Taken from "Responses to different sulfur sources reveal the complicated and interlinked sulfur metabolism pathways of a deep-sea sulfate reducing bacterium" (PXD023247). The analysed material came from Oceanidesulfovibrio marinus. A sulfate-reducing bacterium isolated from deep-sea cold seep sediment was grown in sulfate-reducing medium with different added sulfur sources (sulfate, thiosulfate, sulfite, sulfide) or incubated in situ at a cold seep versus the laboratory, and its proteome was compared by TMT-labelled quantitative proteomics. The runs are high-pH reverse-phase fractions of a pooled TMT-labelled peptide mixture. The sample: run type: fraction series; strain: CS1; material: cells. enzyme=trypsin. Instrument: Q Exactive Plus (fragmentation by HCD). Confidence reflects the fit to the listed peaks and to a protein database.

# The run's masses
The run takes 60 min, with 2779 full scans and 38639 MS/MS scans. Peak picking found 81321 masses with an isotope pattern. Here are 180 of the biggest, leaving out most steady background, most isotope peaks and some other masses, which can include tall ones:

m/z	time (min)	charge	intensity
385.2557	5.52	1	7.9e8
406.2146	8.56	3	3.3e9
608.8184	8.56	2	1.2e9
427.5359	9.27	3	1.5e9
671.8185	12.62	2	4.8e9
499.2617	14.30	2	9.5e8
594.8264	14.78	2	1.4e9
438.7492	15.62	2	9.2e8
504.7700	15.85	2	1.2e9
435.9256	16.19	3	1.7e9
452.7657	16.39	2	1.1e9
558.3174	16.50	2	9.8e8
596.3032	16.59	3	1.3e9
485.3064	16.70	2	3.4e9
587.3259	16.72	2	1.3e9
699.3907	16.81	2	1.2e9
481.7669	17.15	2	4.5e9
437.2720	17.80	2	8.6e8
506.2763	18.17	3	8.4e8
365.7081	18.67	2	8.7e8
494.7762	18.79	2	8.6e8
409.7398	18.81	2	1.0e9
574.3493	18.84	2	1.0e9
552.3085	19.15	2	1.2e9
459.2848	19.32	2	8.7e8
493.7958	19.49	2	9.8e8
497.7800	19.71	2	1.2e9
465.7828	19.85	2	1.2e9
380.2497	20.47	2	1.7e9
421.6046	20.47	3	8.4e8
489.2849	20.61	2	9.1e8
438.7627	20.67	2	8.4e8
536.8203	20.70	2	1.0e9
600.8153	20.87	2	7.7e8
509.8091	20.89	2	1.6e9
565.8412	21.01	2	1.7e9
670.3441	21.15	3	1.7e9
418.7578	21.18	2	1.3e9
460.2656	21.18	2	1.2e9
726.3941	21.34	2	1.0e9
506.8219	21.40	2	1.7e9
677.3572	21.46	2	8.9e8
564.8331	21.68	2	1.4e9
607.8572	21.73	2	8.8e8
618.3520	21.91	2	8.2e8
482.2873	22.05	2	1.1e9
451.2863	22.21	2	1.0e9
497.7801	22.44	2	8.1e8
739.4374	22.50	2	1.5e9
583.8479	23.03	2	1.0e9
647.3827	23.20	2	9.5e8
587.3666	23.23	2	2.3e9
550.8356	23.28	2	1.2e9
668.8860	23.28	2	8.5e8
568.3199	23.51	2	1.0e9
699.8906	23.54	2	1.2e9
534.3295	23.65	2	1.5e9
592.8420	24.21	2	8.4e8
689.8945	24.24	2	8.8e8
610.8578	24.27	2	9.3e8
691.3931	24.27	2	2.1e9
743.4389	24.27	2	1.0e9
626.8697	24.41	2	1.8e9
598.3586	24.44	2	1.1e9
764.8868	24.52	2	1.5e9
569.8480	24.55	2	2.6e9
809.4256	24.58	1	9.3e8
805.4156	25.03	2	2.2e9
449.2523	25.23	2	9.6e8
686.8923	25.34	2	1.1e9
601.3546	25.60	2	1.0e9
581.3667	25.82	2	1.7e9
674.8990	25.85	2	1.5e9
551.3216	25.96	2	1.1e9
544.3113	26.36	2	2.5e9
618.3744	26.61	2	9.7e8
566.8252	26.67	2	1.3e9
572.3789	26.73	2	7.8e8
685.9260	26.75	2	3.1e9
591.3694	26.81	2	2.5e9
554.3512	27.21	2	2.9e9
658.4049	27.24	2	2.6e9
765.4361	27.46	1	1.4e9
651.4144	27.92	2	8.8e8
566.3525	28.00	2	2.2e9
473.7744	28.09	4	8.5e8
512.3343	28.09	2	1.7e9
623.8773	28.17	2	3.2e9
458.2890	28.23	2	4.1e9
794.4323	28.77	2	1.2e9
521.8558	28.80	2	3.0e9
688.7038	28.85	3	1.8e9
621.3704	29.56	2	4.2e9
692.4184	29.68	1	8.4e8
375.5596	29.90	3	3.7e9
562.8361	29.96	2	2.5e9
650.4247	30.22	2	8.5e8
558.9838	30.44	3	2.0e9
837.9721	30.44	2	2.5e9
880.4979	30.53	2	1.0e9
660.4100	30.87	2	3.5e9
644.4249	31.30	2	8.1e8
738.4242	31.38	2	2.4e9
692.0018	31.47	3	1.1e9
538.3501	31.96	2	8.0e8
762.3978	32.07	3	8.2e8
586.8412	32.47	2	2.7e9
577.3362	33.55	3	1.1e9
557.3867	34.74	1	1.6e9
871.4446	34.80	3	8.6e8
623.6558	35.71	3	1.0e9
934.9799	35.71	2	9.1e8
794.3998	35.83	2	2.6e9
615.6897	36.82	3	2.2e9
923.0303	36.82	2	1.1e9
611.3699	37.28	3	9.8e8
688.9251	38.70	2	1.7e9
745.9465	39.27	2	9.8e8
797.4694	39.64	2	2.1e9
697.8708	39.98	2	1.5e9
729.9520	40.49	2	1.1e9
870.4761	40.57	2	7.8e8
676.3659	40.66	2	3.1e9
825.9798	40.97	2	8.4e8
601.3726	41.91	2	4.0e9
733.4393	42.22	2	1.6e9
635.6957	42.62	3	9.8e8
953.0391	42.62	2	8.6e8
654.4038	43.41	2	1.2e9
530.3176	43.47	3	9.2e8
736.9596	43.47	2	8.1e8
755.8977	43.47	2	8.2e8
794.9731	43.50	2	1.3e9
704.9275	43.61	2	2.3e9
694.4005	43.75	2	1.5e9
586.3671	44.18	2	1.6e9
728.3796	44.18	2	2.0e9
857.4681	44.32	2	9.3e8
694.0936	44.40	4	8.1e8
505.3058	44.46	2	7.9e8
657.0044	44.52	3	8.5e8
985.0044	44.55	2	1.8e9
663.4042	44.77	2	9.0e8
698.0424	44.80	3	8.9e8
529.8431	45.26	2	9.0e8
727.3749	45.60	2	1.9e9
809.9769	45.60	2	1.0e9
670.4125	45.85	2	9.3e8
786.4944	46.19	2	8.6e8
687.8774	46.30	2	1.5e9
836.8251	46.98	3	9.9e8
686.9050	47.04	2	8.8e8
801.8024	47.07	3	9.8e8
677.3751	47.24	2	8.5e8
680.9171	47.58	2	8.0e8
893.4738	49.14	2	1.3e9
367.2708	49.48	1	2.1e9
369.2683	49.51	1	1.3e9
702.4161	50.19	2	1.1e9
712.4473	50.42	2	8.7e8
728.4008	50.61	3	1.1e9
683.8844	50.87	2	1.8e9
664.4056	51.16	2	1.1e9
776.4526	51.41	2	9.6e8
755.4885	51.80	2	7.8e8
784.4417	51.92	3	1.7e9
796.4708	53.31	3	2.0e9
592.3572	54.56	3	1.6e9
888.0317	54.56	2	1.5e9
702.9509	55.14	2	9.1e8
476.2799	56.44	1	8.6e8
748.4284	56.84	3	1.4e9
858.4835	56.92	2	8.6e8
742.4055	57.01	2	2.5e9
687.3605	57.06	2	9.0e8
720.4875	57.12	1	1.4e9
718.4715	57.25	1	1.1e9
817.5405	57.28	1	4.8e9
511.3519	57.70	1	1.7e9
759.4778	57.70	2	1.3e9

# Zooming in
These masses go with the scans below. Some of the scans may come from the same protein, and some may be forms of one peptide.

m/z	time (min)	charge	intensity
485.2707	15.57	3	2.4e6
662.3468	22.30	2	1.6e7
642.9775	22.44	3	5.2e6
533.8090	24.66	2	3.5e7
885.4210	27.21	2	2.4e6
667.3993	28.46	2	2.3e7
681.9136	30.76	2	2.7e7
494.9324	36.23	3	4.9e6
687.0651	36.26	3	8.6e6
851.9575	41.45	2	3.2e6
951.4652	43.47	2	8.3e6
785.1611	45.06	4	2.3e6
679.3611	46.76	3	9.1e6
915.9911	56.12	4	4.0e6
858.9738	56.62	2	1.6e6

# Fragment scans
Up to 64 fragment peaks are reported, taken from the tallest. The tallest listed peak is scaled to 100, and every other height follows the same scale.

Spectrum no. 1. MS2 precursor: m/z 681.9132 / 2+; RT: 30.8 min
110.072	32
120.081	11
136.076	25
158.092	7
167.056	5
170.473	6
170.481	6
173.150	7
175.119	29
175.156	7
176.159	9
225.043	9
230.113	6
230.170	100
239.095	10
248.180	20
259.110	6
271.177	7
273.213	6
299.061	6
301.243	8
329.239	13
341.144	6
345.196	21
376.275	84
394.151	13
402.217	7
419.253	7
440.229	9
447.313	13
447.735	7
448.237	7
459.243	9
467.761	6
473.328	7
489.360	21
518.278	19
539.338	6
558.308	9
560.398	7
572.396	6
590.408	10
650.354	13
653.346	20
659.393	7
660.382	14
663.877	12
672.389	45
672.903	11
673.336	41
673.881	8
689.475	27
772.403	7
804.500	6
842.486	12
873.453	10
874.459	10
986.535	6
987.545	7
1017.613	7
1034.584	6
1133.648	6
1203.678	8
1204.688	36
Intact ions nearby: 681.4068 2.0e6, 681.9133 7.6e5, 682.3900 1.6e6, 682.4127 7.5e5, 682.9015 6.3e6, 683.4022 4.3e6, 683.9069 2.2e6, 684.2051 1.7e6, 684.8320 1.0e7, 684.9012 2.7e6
Candidate: (+229.16)-DGGVDVTLK(+229.16) with an M+1 precursor (0.90)
Source protein: Flavodoxin (DQK91_10335, A0A6P1ZH82)
Fragment assignments:
230.170	tag ion
345.196	b1+
376.275	y1+
402.217	b2+
459.243	b3+
489.360	y2+
558.308	b4+
572.396	y3-H2O+
590.408	y3+
673.336	b5+
689.475	y4+
772.403	b6+
804.500	y5+
873.453	b7+
874.459	b7+ isotope
986.535	b8+
987.545	b8+ isotope
1017.613	y8+

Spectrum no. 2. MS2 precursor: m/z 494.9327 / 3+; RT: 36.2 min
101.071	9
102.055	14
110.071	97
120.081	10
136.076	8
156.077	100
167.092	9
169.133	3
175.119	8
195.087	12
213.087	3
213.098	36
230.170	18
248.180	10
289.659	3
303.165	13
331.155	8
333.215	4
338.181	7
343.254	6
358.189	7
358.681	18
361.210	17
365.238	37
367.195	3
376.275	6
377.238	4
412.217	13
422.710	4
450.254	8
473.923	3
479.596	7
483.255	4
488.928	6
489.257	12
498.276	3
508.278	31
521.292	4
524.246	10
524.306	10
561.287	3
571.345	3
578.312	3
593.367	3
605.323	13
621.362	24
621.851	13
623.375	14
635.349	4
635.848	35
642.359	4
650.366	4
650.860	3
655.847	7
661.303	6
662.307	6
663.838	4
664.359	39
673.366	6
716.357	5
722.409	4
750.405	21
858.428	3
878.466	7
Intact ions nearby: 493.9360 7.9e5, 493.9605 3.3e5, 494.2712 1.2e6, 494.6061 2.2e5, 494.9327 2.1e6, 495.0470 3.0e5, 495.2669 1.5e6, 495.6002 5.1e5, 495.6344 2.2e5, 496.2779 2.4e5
Candidate: unknown

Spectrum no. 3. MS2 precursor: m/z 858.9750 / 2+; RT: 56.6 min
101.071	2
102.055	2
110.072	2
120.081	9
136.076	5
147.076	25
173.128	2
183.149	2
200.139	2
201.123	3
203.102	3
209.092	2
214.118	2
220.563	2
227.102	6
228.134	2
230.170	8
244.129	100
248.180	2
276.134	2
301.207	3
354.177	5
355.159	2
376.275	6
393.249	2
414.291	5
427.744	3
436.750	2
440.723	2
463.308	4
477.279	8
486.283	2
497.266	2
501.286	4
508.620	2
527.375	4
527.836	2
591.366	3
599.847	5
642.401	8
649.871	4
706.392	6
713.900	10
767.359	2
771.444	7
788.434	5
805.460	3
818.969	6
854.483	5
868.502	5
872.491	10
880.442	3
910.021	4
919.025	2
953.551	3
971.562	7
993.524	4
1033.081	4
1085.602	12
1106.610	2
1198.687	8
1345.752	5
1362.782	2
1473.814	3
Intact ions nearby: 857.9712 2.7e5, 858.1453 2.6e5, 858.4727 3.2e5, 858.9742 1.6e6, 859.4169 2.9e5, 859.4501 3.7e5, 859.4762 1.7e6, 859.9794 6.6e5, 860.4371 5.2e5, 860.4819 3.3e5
Candidate: (+229.16)-AIIDETVNLFQPQ (0.99)
Source protein: histidine kinase (E8L03_18165, A0ABX6NJA9)
Fragment assignments:
101.071	immonium Q
102.055	immonium E
120.081	immonium F
147.076	y1+
173.128	TV-CO internal
200.139	NL-CO internal
201.123	TV internal
214.118	VN internal
227.102	y2-NH3+
228.134	NL internal
230.170	tag ion
244.129	y2+
276.134	FQ internal
301.207	b1+
354.177	y3-H2O+
355.159	y3-NH3+
414.291	b2+
527.375	b3+
642.401	b4+
771.444	b5+
854.483	b6-H2O+
872.491	b6+
953.551	b7-H2O+
971.562	b7+
1085.602	b8+
1198.687	b9+
1345.752	b10+
1473.814	b11+

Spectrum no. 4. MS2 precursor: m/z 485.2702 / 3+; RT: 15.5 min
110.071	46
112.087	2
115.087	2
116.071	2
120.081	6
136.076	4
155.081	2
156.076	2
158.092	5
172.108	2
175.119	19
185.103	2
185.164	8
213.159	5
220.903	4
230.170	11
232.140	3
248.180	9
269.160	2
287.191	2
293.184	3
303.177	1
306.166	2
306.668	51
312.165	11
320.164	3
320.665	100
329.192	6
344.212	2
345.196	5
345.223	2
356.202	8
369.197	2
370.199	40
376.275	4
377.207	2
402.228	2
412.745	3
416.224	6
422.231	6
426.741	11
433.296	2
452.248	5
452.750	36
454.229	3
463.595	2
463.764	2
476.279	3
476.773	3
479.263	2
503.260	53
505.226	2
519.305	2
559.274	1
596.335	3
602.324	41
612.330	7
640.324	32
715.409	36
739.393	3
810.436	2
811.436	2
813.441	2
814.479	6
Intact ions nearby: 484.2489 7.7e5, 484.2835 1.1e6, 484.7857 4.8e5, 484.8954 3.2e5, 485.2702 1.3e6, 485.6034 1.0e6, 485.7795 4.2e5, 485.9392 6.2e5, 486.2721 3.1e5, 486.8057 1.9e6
Candidate: (+229.16)-DTGHVLVSSPGR (0.99)
Source protein: Probable chemoreceptor glutamine deamidase CheD (cheD, A0A6P1ZDF4)
Fragment assignments:
110.071	immonium H
112.087	immonium R-NH3
155.081	PG internal
158.092	y1-NH3+
175.119	y1+
185.164	VL-CO internal
213.159	VL internal
230.170	tag ion
232.140	y2+
312.165	y3-NH3+
320.665	b4++
329.192	y3+
345.196	b1+
370.199	b5++
416.224	y4+
426.741	b6++
476.279	b7++
479.263	prec-H2O+++
503.260	b3+
602.324	y6+
612.330	a4+
640.324	b4+
715.409	y7+
739.393	b5+
814.479	y8+

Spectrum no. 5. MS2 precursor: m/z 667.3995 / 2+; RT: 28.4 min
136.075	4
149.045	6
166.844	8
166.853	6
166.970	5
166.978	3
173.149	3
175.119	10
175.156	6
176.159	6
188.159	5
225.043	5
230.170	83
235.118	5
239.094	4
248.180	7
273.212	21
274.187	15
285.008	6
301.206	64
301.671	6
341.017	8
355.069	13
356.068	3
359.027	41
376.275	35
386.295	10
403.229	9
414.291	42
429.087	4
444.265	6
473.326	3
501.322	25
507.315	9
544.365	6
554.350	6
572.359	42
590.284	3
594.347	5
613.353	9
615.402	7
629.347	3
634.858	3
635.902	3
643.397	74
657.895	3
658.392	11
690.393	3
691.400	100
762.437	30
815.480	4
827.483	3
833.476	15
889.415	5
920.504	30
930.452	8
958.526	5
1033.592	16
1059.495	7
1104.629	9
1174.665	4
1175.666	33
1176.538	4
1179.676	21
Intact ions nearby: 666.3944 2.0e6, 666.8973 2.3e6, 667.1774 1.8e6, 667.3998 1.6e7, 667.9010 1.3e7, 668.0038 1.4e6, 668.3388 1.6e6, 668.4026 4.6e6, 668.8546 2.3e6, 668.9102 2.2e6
Candidate: (+229.16)-ALSAAPSMK(+229.16) (0.99)
Source protein: FAD-dependent oxidoreductase (E8L03_18010, A0ABX6NJ63)
Fragment assignments:
230.170	tag ion
273.212	a1+
301.206	b1+
376.275	y1+
386.295	a2+
414.291	b2+
473.326	a3+
501.322	b3+
507.315	y2+
544.365	a4+
554.350	b4-H2O+
572.359	b4+
594.347	y3+
615.402	a5+
643.397	b5+
658.392	prec-H2O++
691.400	y4+
762.437	y5+
827.483	b7+
833.476	y6+
920.504	y7+
958.526	b8+
1033.592	y8+

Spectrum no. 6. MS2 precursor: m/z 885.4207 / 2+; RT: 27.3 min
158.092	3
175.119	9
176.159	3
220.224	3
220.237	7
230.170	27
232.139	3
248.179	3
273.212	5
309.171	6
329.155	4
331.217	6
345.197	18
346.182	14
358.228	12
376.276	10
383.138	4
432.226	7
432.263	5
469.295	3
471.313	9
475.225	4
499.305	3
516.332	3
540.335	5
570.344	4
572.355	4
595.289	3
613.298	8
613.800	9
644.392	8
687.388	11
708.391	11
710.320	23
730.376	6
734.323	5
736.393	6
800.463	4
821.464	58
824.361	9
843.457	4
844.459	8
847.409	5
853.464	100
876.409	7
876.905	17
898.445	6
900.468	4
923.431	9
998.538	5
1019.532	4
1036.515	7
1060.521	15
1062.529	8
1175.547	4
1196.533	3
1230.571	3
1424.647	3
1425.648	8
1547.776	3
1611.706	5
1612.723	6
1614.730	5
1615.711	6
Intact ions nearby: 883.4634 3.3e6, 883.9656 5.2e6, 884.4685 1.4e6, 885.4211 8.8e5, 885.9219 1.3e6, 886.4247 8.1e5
Candidate: (+229.16)-DSYDNVIC(+57.02)VENGR (0.99)
Source protein: histidine kinase (E8L03_18165, A0ABX6NJA9)
Fragment assignments:
158.092	y1-NH3+
175.119	y1+
230.170	tag ion
232.139	y2+
329.155	y3-NH3+
345.197	b1+
346.182	y3+
432.226	b2+
475.225	y4+
595.289	b3+
710.320	b4+
734.323	y6+
824.361	b5+
847.409	y7+
876.409	prec-H2O++
876.905	prec-NH3++
923.431	b6+
1036.515	b7+
1060.521	y9+
1175.547	y10+
1196.533	b8+
1424.647	b10+
1425.648	y12+

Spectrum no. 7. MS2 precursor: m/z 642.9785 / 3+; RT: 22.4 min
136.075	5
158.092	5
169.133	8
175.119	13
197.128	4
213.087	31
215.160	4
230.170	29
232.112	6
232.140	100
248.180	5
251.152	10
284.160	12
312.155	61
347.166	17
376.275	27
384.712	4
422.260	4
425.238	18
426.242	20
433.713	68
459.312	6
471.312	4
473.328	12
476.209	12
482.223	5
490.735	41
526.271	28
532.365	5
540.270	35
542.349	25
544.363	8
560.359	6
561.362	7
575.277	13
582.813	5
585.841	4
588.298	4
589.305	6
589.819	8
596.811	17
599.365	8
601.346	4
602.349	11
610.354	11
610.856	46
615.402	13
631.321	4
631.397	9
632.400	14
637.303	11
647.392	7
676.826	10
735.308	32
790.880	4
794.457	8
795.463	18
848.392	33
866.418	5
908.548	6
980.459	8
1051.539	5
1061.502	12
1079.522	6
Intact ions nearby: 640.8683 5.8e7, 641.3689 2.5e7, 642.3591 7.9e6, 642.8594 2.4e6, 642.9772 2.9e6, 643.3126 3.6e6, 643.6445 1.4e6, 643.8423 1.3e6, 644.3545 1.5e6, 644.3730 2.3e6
Candidate: (+229.16)-RDSYDNVIC(+57.02)VEN(+0.98)GR (0.99)
Source protein: histidine kinase (E8L03_18165, A0ABX6NJA9)
Fragment assignments:
136.075	immonium Y
158.092	y1-NH3+
175.119	y1+
230.170	tag ion
232.140	y2+
251.152	b2++
347.166	y3+
433.713	b5++
476.209	y4+
482.223	b6-NH3++
490.735	b6++
540.270	b7++
575.277	y5+
588.298	b8-NH3++
596.811	b8++
637.303	prec-NH3+++
676.826	b9++
735.308	y6+
790.880	b11++
848.392	y7+
866.418	b5+
980.459	b6+
1051.539	a7+
1061.502	y9+
1079.522	b7+

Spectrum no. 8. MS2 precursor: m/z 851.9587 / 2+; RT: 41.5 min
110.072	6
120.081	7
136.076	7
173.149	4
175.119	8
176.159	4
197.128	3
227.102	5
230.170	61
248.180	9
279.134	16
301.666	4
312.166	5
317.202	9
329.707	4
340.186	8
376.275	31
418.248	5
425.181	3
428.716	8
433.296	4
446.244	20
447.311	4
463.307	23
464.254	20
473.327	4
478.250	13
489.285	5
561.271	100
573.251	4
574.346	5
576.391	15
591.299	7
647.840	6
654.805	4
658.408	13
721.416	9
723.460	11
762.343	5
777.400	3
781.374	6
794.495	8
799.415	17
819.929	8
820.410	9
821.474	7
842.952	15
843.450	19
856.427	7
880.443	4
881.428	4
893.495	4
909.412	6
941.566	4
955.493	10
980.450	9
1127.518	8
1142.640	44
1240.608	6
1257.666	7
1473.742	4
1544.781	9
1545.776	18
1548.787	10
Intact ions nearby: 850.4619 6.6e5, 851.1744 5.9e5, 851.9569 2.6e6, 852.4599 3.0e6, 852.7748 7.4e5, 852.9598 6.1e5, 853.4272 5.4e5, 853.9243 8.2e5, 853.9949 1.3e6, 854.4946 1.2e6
Candidate: (+229.16)-SEN(+0.98)SNFAFLSK(+229.16) (0.99)
Source protein: FAD-dependent oxidoreductase (E8L03_18010, A0ABX6NJ63)
Fragment assignments:
120.081	immonium F
230.170	tag ion
317.202	b1+
376.275	y1+
418.248	a2+
446.244	b2+
463.307	y2+
561.271	b3+
576.391	y3+
723.460	y4+
762.343	b5+
794.495	y5+
842.952	prec-H2O++
843.450	prec-H2O++ isotope
909.412	b6+
941.566	y6+
980.450	b7+
1127.518	b8+
1142.640	y8+
1240.608	b9+
1257.666	y9+

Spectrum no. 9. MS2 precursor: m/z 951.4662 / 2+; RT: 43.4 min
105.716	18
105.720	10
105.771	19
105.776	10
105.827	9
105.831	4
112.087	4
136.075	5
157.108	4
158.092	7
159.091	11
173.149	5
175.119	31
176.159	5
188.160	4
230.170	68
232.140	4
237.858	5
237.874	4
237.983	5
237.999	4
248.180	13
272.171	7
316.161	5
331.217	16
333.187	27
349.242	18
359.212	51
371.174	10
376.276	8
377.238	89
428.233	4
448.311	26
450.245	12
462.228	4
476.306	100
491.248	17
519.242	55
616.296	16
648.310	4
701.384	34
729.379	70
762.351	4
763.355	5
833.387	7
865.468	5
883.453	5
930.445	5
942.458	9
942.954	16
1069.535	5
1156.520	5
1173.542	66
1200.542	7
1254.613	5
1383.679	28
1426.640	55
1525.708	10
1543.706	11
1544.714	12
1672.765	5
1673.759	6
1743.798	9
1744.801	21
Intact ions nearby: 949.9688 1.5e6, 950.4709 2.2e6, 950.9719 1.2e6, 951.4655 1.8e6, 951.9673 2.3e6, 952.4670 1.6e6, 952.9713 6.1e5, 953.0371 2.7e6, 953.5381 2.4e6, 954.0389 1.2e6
Candidate: (+229.16)-EC(+57.02)PIPGWANWETGR (0.99)
Source protein: histidine kinase (E8L03_18165, A0ABX6NJA9)
Fragment assignments:
112.087	immonium R-NH3
157.108	y1-H2O+
158.092	y1-NH3+
159.091	immonium W
175.119	y1+
230.170	tag ion
232.140	y2+
316.161	y3-NH3+
331.217	a1+
333.187	y3+
359.212	b1+
371.174	C(+57.02)PI internal
462.228	y4+
491.248	a2+
519.242	b2+
616.296	b3+
648.310	y5+
701.384	a4+
729.379	b4+
762.351	y6+
763.355	y13-H2O++
833.387	y7+
883.453	b6+
942.458	prec-H2O++
942.954	prec-NH3++
1069.535	b7+
1156.520	y10-NH3+
1173.542	y10+
1254.613	b9+
1383.679	y12+
1525.708	y13-H2O+
1543.706	y13+
1544.714	y13+ isotope

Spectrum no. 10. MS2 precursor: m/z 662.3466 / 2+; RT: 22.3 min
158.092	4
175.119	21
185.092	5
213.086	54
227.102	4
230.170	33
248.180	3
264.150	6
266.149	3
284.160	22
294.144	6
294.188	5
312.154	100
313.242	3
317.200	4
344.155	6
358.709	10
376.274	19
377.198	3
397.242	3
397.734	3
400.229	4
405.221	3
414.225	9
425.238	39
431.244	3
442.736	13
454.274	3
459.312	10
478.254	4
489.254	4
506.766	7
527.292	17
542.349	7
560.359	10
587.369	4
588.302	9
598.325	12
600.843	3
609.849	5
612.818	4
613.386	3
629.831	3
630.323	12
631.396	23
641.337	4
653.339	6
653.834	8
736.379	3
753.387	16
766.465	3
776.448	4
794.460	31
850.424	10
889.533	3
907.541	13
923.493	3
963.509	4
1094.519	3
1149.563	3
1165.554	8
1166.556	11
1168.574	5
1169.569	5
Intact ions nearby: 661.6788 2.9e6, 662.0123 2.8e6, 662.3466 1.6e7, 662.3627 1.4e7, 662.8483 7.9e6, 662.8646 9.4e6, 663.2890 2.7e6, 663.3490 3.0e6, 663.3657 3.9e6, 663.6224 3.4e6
Candidate: (+229.16)-SNASFNIGER (0.90)
Source protein: Probable chemoreceptor glutamine deamidase CheD (cheD, A0A6P1ZDF4)
Fragment assignments:
158.092	y1-NH3+
175.119	y1+
230.170	tag ion
317.200	b1+
344.155	y3-NH3+
414.225	b2-NH3+
431.244	b2+
588.302	y5+
653.339	prec-H2O++
653.834	prec-NH3++
736.379	b5+
850.424	b6+
963.509	b7+
1149.563	b9+

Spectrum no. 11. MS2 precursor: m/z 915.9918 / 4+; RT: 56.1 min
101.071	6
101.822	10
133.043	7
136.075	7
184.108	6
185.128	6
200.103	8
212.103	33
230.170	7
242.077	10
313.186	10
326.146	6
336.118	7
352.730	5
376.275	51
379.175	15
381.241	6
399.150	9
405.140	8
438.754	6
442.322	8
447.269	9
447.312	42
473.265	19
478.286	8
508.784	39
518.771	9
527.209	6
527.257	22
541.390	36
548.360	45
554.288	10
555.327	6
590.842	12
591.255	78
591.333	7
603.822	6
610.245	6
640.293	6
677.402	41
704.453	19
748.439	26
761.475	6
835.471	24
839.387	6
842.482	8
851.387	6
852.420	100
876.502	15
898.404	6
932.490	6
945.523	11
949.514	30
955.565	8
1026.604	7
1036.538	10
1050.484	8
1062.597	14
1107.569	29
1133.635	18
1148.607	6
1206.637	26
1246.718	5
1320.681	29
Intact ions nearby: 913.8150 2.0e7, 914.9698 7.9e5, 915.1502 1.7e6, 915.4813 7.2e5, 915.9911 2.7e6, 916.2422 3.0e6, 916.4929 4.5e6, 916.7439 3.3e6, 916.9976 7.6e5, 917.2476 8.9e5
Candidate: unknown

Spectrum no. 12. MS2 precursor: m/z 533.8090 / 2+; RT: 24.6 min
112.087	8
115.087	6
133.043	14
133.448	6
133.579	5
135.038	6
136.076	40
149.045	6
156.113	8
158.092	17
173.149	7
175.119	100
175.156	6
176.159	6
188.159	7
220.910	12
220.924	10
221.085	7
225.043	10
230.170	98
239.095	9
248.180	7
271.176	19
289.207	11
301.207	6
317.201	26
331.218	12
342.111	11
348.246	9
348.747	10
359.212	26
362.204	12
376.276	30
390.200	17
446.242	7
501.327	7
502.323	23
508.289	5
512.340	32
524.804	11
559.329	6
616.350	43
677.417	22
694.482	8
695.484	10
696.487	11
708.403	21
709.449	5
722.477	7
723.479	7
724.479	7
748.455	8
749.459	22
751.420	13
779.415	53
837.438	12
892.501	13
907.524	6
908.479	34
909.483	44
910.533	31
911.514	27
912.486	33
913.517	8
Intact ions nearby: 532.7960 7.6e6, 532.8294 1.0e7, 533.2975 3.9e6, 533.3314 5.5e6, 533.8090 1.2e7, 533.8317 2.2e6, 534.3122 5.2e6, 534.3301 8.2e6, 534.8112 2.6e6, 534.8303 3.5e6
Candidate: (+229.16)-ESLGYIR (0.70) or another sequence or form (0.30)
Source protein: histidine kinase (E8L03_18165, A0ABX6NJA9), if the peptide is right
Fragment assignments:
112.087	immonium R-NH3
136.076	immonium Y
158.092	y1-NH3+
175.119	y1+
230.170	tag ion
271.176	y2-NH3+
331.218	a1+
359.212	b1+
446.242	b2+
508.289	y4+
524.804	prec-H2O++
559.329	b3+
616.350	b4+
708.403	y6+
751.420	a5+
779.415	b5+
892.501	b6+

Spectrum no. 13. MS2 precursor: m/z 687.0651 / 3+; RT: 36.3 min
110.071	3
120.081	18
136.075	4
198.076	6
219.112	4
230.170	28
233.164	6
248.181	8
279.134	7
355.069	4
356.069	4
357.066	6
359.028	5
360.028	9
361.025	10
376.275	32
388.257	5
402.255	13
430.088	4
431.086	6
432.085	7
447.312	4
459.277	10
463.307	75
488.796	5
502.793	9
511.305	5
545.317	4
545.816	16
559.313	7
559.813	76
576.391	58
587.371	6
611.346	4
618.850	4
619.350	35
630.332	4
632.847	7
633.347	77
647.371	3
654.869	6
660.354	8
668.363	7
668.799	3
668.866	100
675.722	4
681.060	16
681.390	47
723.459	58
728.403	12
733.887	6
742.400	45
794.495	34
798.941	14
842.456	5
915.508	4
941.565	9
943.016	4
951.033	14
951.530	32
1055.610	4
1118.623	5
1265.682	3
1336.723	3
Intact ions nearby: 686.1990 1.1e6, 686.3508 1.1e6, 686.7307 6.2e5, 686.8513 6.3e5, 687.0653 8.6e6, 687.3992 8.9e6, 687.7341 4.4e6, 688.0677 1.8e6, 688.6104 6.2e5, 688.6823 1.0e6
Relative to scan 8, this peptide measures about 356.27 Da heavier. Recurring here: scan 8's y1+, y2+, y3+, y4+, y5+ and y6+. Shifted by that mass: scan 8's b5+ to 1118.623 (b6+ here), b6+ to 1265.682 (b7+ here), b7+ to 1336.723 (b8+ here).
Candidate: (+229.16)-K(+229.16)SENSNFAFLSK(+229.16) (0.99)
Source protein: FAD-dependent oxidoreductase (E8L03_18010, A0ABX6NJ63)
Fragment assignments:
120.081	immonium F
219.112	FA internal
230.170	tag ion
376.275	y1+
402.255	b3++
459.277	b4++
463.307	y2+
502.793	b5++
559.813	b6++
576.391	y3+
633.347	b7++
660.354	b8-NH3++
668.866	b8++
681.060	prec-H2O+++
681.390	prec-NH3+++
723.459	y4+
733.887	b9-NH3++
742.400	b9++
794.495	y5+
798.941	b10++
842.456	b11++
941.565	y6+
1055.610	y7+
1118.623	b6+
1265.682	b7+
1336.723	b8+

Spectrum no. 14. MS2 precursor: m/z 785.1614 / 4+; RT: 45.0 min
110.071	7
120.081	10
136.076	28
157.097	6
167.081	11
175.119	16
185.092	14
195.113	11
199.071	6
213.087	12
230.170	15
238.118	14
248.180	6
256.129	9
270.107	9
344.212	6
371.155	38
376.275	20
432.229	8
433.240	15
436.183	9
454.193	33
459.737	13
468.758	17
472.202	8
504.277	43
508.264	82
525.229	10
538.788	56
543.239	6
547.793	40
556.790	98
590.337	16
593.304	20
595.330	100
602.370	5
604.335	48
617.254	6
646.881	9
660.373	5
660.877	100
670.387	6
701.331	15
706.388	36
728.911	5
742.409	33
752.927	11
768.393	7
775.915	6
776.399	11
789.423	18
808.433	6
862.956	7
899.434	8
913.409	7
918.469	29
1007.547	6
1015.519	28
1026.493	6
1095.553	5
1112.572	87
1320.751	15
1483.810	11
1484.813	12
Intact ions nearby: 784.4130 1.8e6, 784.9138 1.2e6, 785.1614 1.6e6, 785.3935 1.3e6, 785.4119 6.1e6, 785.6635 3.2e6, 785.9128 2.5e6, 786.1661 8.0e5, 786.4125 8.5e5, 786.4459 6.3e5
Candidate: (+229.16)-IVGNHDAASLLYPSADTAPPPDLPGTYR (0.99)
Source protein: histidine kinase (E8L03_18165, A0ABX6NJA9)
Fragment assignments:
110.071	immonium H
136.076	immonium Y
157.097	VG internal
167.081	PS-H2O internal
175.119	y1+
185.092	PS internal
195.113	PP internal
213.087	PD internal
230.170	tag ion
238.118	PSA-H2O internal
256.129	PSA internal
371.155	PSAD internal
433.240	b6++
459.737	y8++
468.758	b7++
472.202	PSADT internal
504.277	b8++
508.264	y9++
538.788	b9-H2O++
543.239	PSADTA internal
547.793	b9++
556.790	y10++
593.304	y5+
595.330	b10-H2O++
604.335	b10++
660.877	b11++
706.388	y6+
742.409	b12++
899.434	y26+++
918.469	y8+
1007.547	b8+
1015.519	y9+
1095.553	y10-NH3+
1112.572	y10+
1320.751	b11+
1483.810	b12+
1484.813	b12+ isotope

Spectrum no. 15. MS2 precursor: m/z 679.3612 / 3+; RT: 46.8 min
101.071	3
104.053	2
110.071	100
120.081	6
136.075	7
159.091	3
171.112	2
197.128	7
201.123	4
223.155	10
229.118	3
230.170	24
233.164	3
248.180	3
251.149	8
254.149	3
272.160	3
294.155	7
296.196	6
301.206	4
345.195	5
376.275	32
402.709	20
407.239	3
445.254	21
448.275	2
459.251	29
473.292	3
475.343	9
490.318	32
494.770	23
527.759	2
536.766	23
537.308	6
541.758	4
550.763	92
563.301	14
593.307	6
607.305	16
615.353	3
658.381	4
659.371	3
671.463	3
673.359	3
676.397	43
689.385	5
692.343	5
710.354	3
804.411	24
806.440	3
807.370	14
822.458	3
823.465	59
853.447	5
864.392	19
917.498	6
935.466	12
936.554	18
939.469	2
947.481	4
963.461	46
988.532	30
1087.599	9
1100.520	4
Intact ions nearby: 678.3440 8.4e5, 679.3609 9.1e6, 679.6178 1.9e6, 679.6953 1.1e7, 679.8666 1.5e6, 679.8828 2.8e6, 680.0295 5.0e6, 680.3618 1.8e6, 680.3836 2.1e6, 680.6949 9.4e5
Candidate: (+229.16)-AFDEN(+0.98)GVHIFWNK(+229.16) (0.99)
Source protein: histidine kinase (E8L03_18165, A0ABX6NJA9)
Fragment assignments:
110.071	immonium H
120.081	immonium F
159.091	immonium W
223.155	HI-CO internal
230.170	tag ion
251.149	HI internal
294.155	GVH internal
301.206	b1+
376.275	y1+
407.239	GVHI internal
448.275	b2+
473.292	y2-NH3+
490.318	y2+
537.308	y6++
541.758	b8-H2O++
550.763	b8++
563.301	b3+
607.305	b9++
615.353	y8++
659.371	y3-NH3+
673.359	prec-H2O+++
676.397	y3+
692.343	b4+
806.440	y4-NH3+
807.370	b5+
823.465	y4+
864.392	b6+
935.466	a7+
936.554	y5+
963.461	b7+
1100.520	b8+

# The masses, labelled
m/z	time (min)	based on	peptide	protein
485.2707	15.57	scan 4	(+229.16)-DTGHVLVSSPGR	cheD
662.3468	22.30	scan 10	(+229.16)-SNASFNIGER	cheD
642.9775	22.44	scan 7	(+229.16)-RDSYDNVIC(+57.02)VEN(+0.98)GR	histidine kinase (A0ABX6NJA9)
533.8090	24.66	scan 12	(+229.16)-ESLGYIR (uncertain)	histidine kinase (A0ABX6NJA9), if the peptide is right
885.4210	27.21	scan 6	(+229.16)-DSYDNVIC(+57.02)VENGR	histidine kinase (A0ABX6NJA9)
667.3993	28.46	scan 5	(+229.16)-ALSAAPSMK(+229.16)	FAD-dependent oxidoreductase (A0ABX6NJ63)
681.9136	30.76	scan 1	(+229.16)-DGGVDVTLK(+229.16) with an M+1 precursor	Flavodoxin (A0A6P1ZH82)
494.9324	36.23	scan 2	unknown	-
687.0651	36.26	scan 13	(+229.16)-K(+229.16)SENSNFAFLSK(+229.16)	FAD-dependent oxidoreductase (A0ABX6NJ63)
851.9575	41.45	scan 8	(+229.16)-SEN(+0.98)SNFAFLSK(+229.16)	FAD-dependent oxidoreductase (A0ABX6NJ63)
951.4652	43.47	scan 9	(+229.16)-EC(+57.02)PIPGWANWETGR	histidine kinase (A0ABX6NJA9)
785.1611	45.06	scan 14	(+229.16)-IVGNHDAASLLYPSADTAPPPDLPGTYR	histidine kinase (A0ABX6NJA9)
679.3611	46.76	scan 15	(+229.16)-AFDEN(+0.98)GVHIFWNK(+229.16)	histidine kinase (A0ABX6NJA9)
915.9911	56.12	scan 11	unknown	-
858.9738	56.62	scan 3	(+229.16)-AIIDETVNLFQPQ	histidine kinase (A0ABX6NJA9)

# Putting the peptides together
- Scans 3, 6, 7, 9, 14 and 15: 6 peptides of histidine kinase (E8L03_18165, A0ABX6NJA9). These scans cover residues 40-53, 294-306, 319-346, 370-383 and 486-498 of its 800 residues. Scan 12 may belong here too.
- Scans 4 and 10: 2 peptides of Probable chemoreceptor glutamine deamidase CheD (cheD, A0A6P1ZDF4). These scans cover residues 101-110 and 144-155 of its 160 residues.
- Scans 5, 8 and 13: 3 peptides of FAD-dependent oxidoreductase (E8L03_18010, A0ABX6NJ63). These scans cover residues 26-34 and 299-310 of its 468 residues.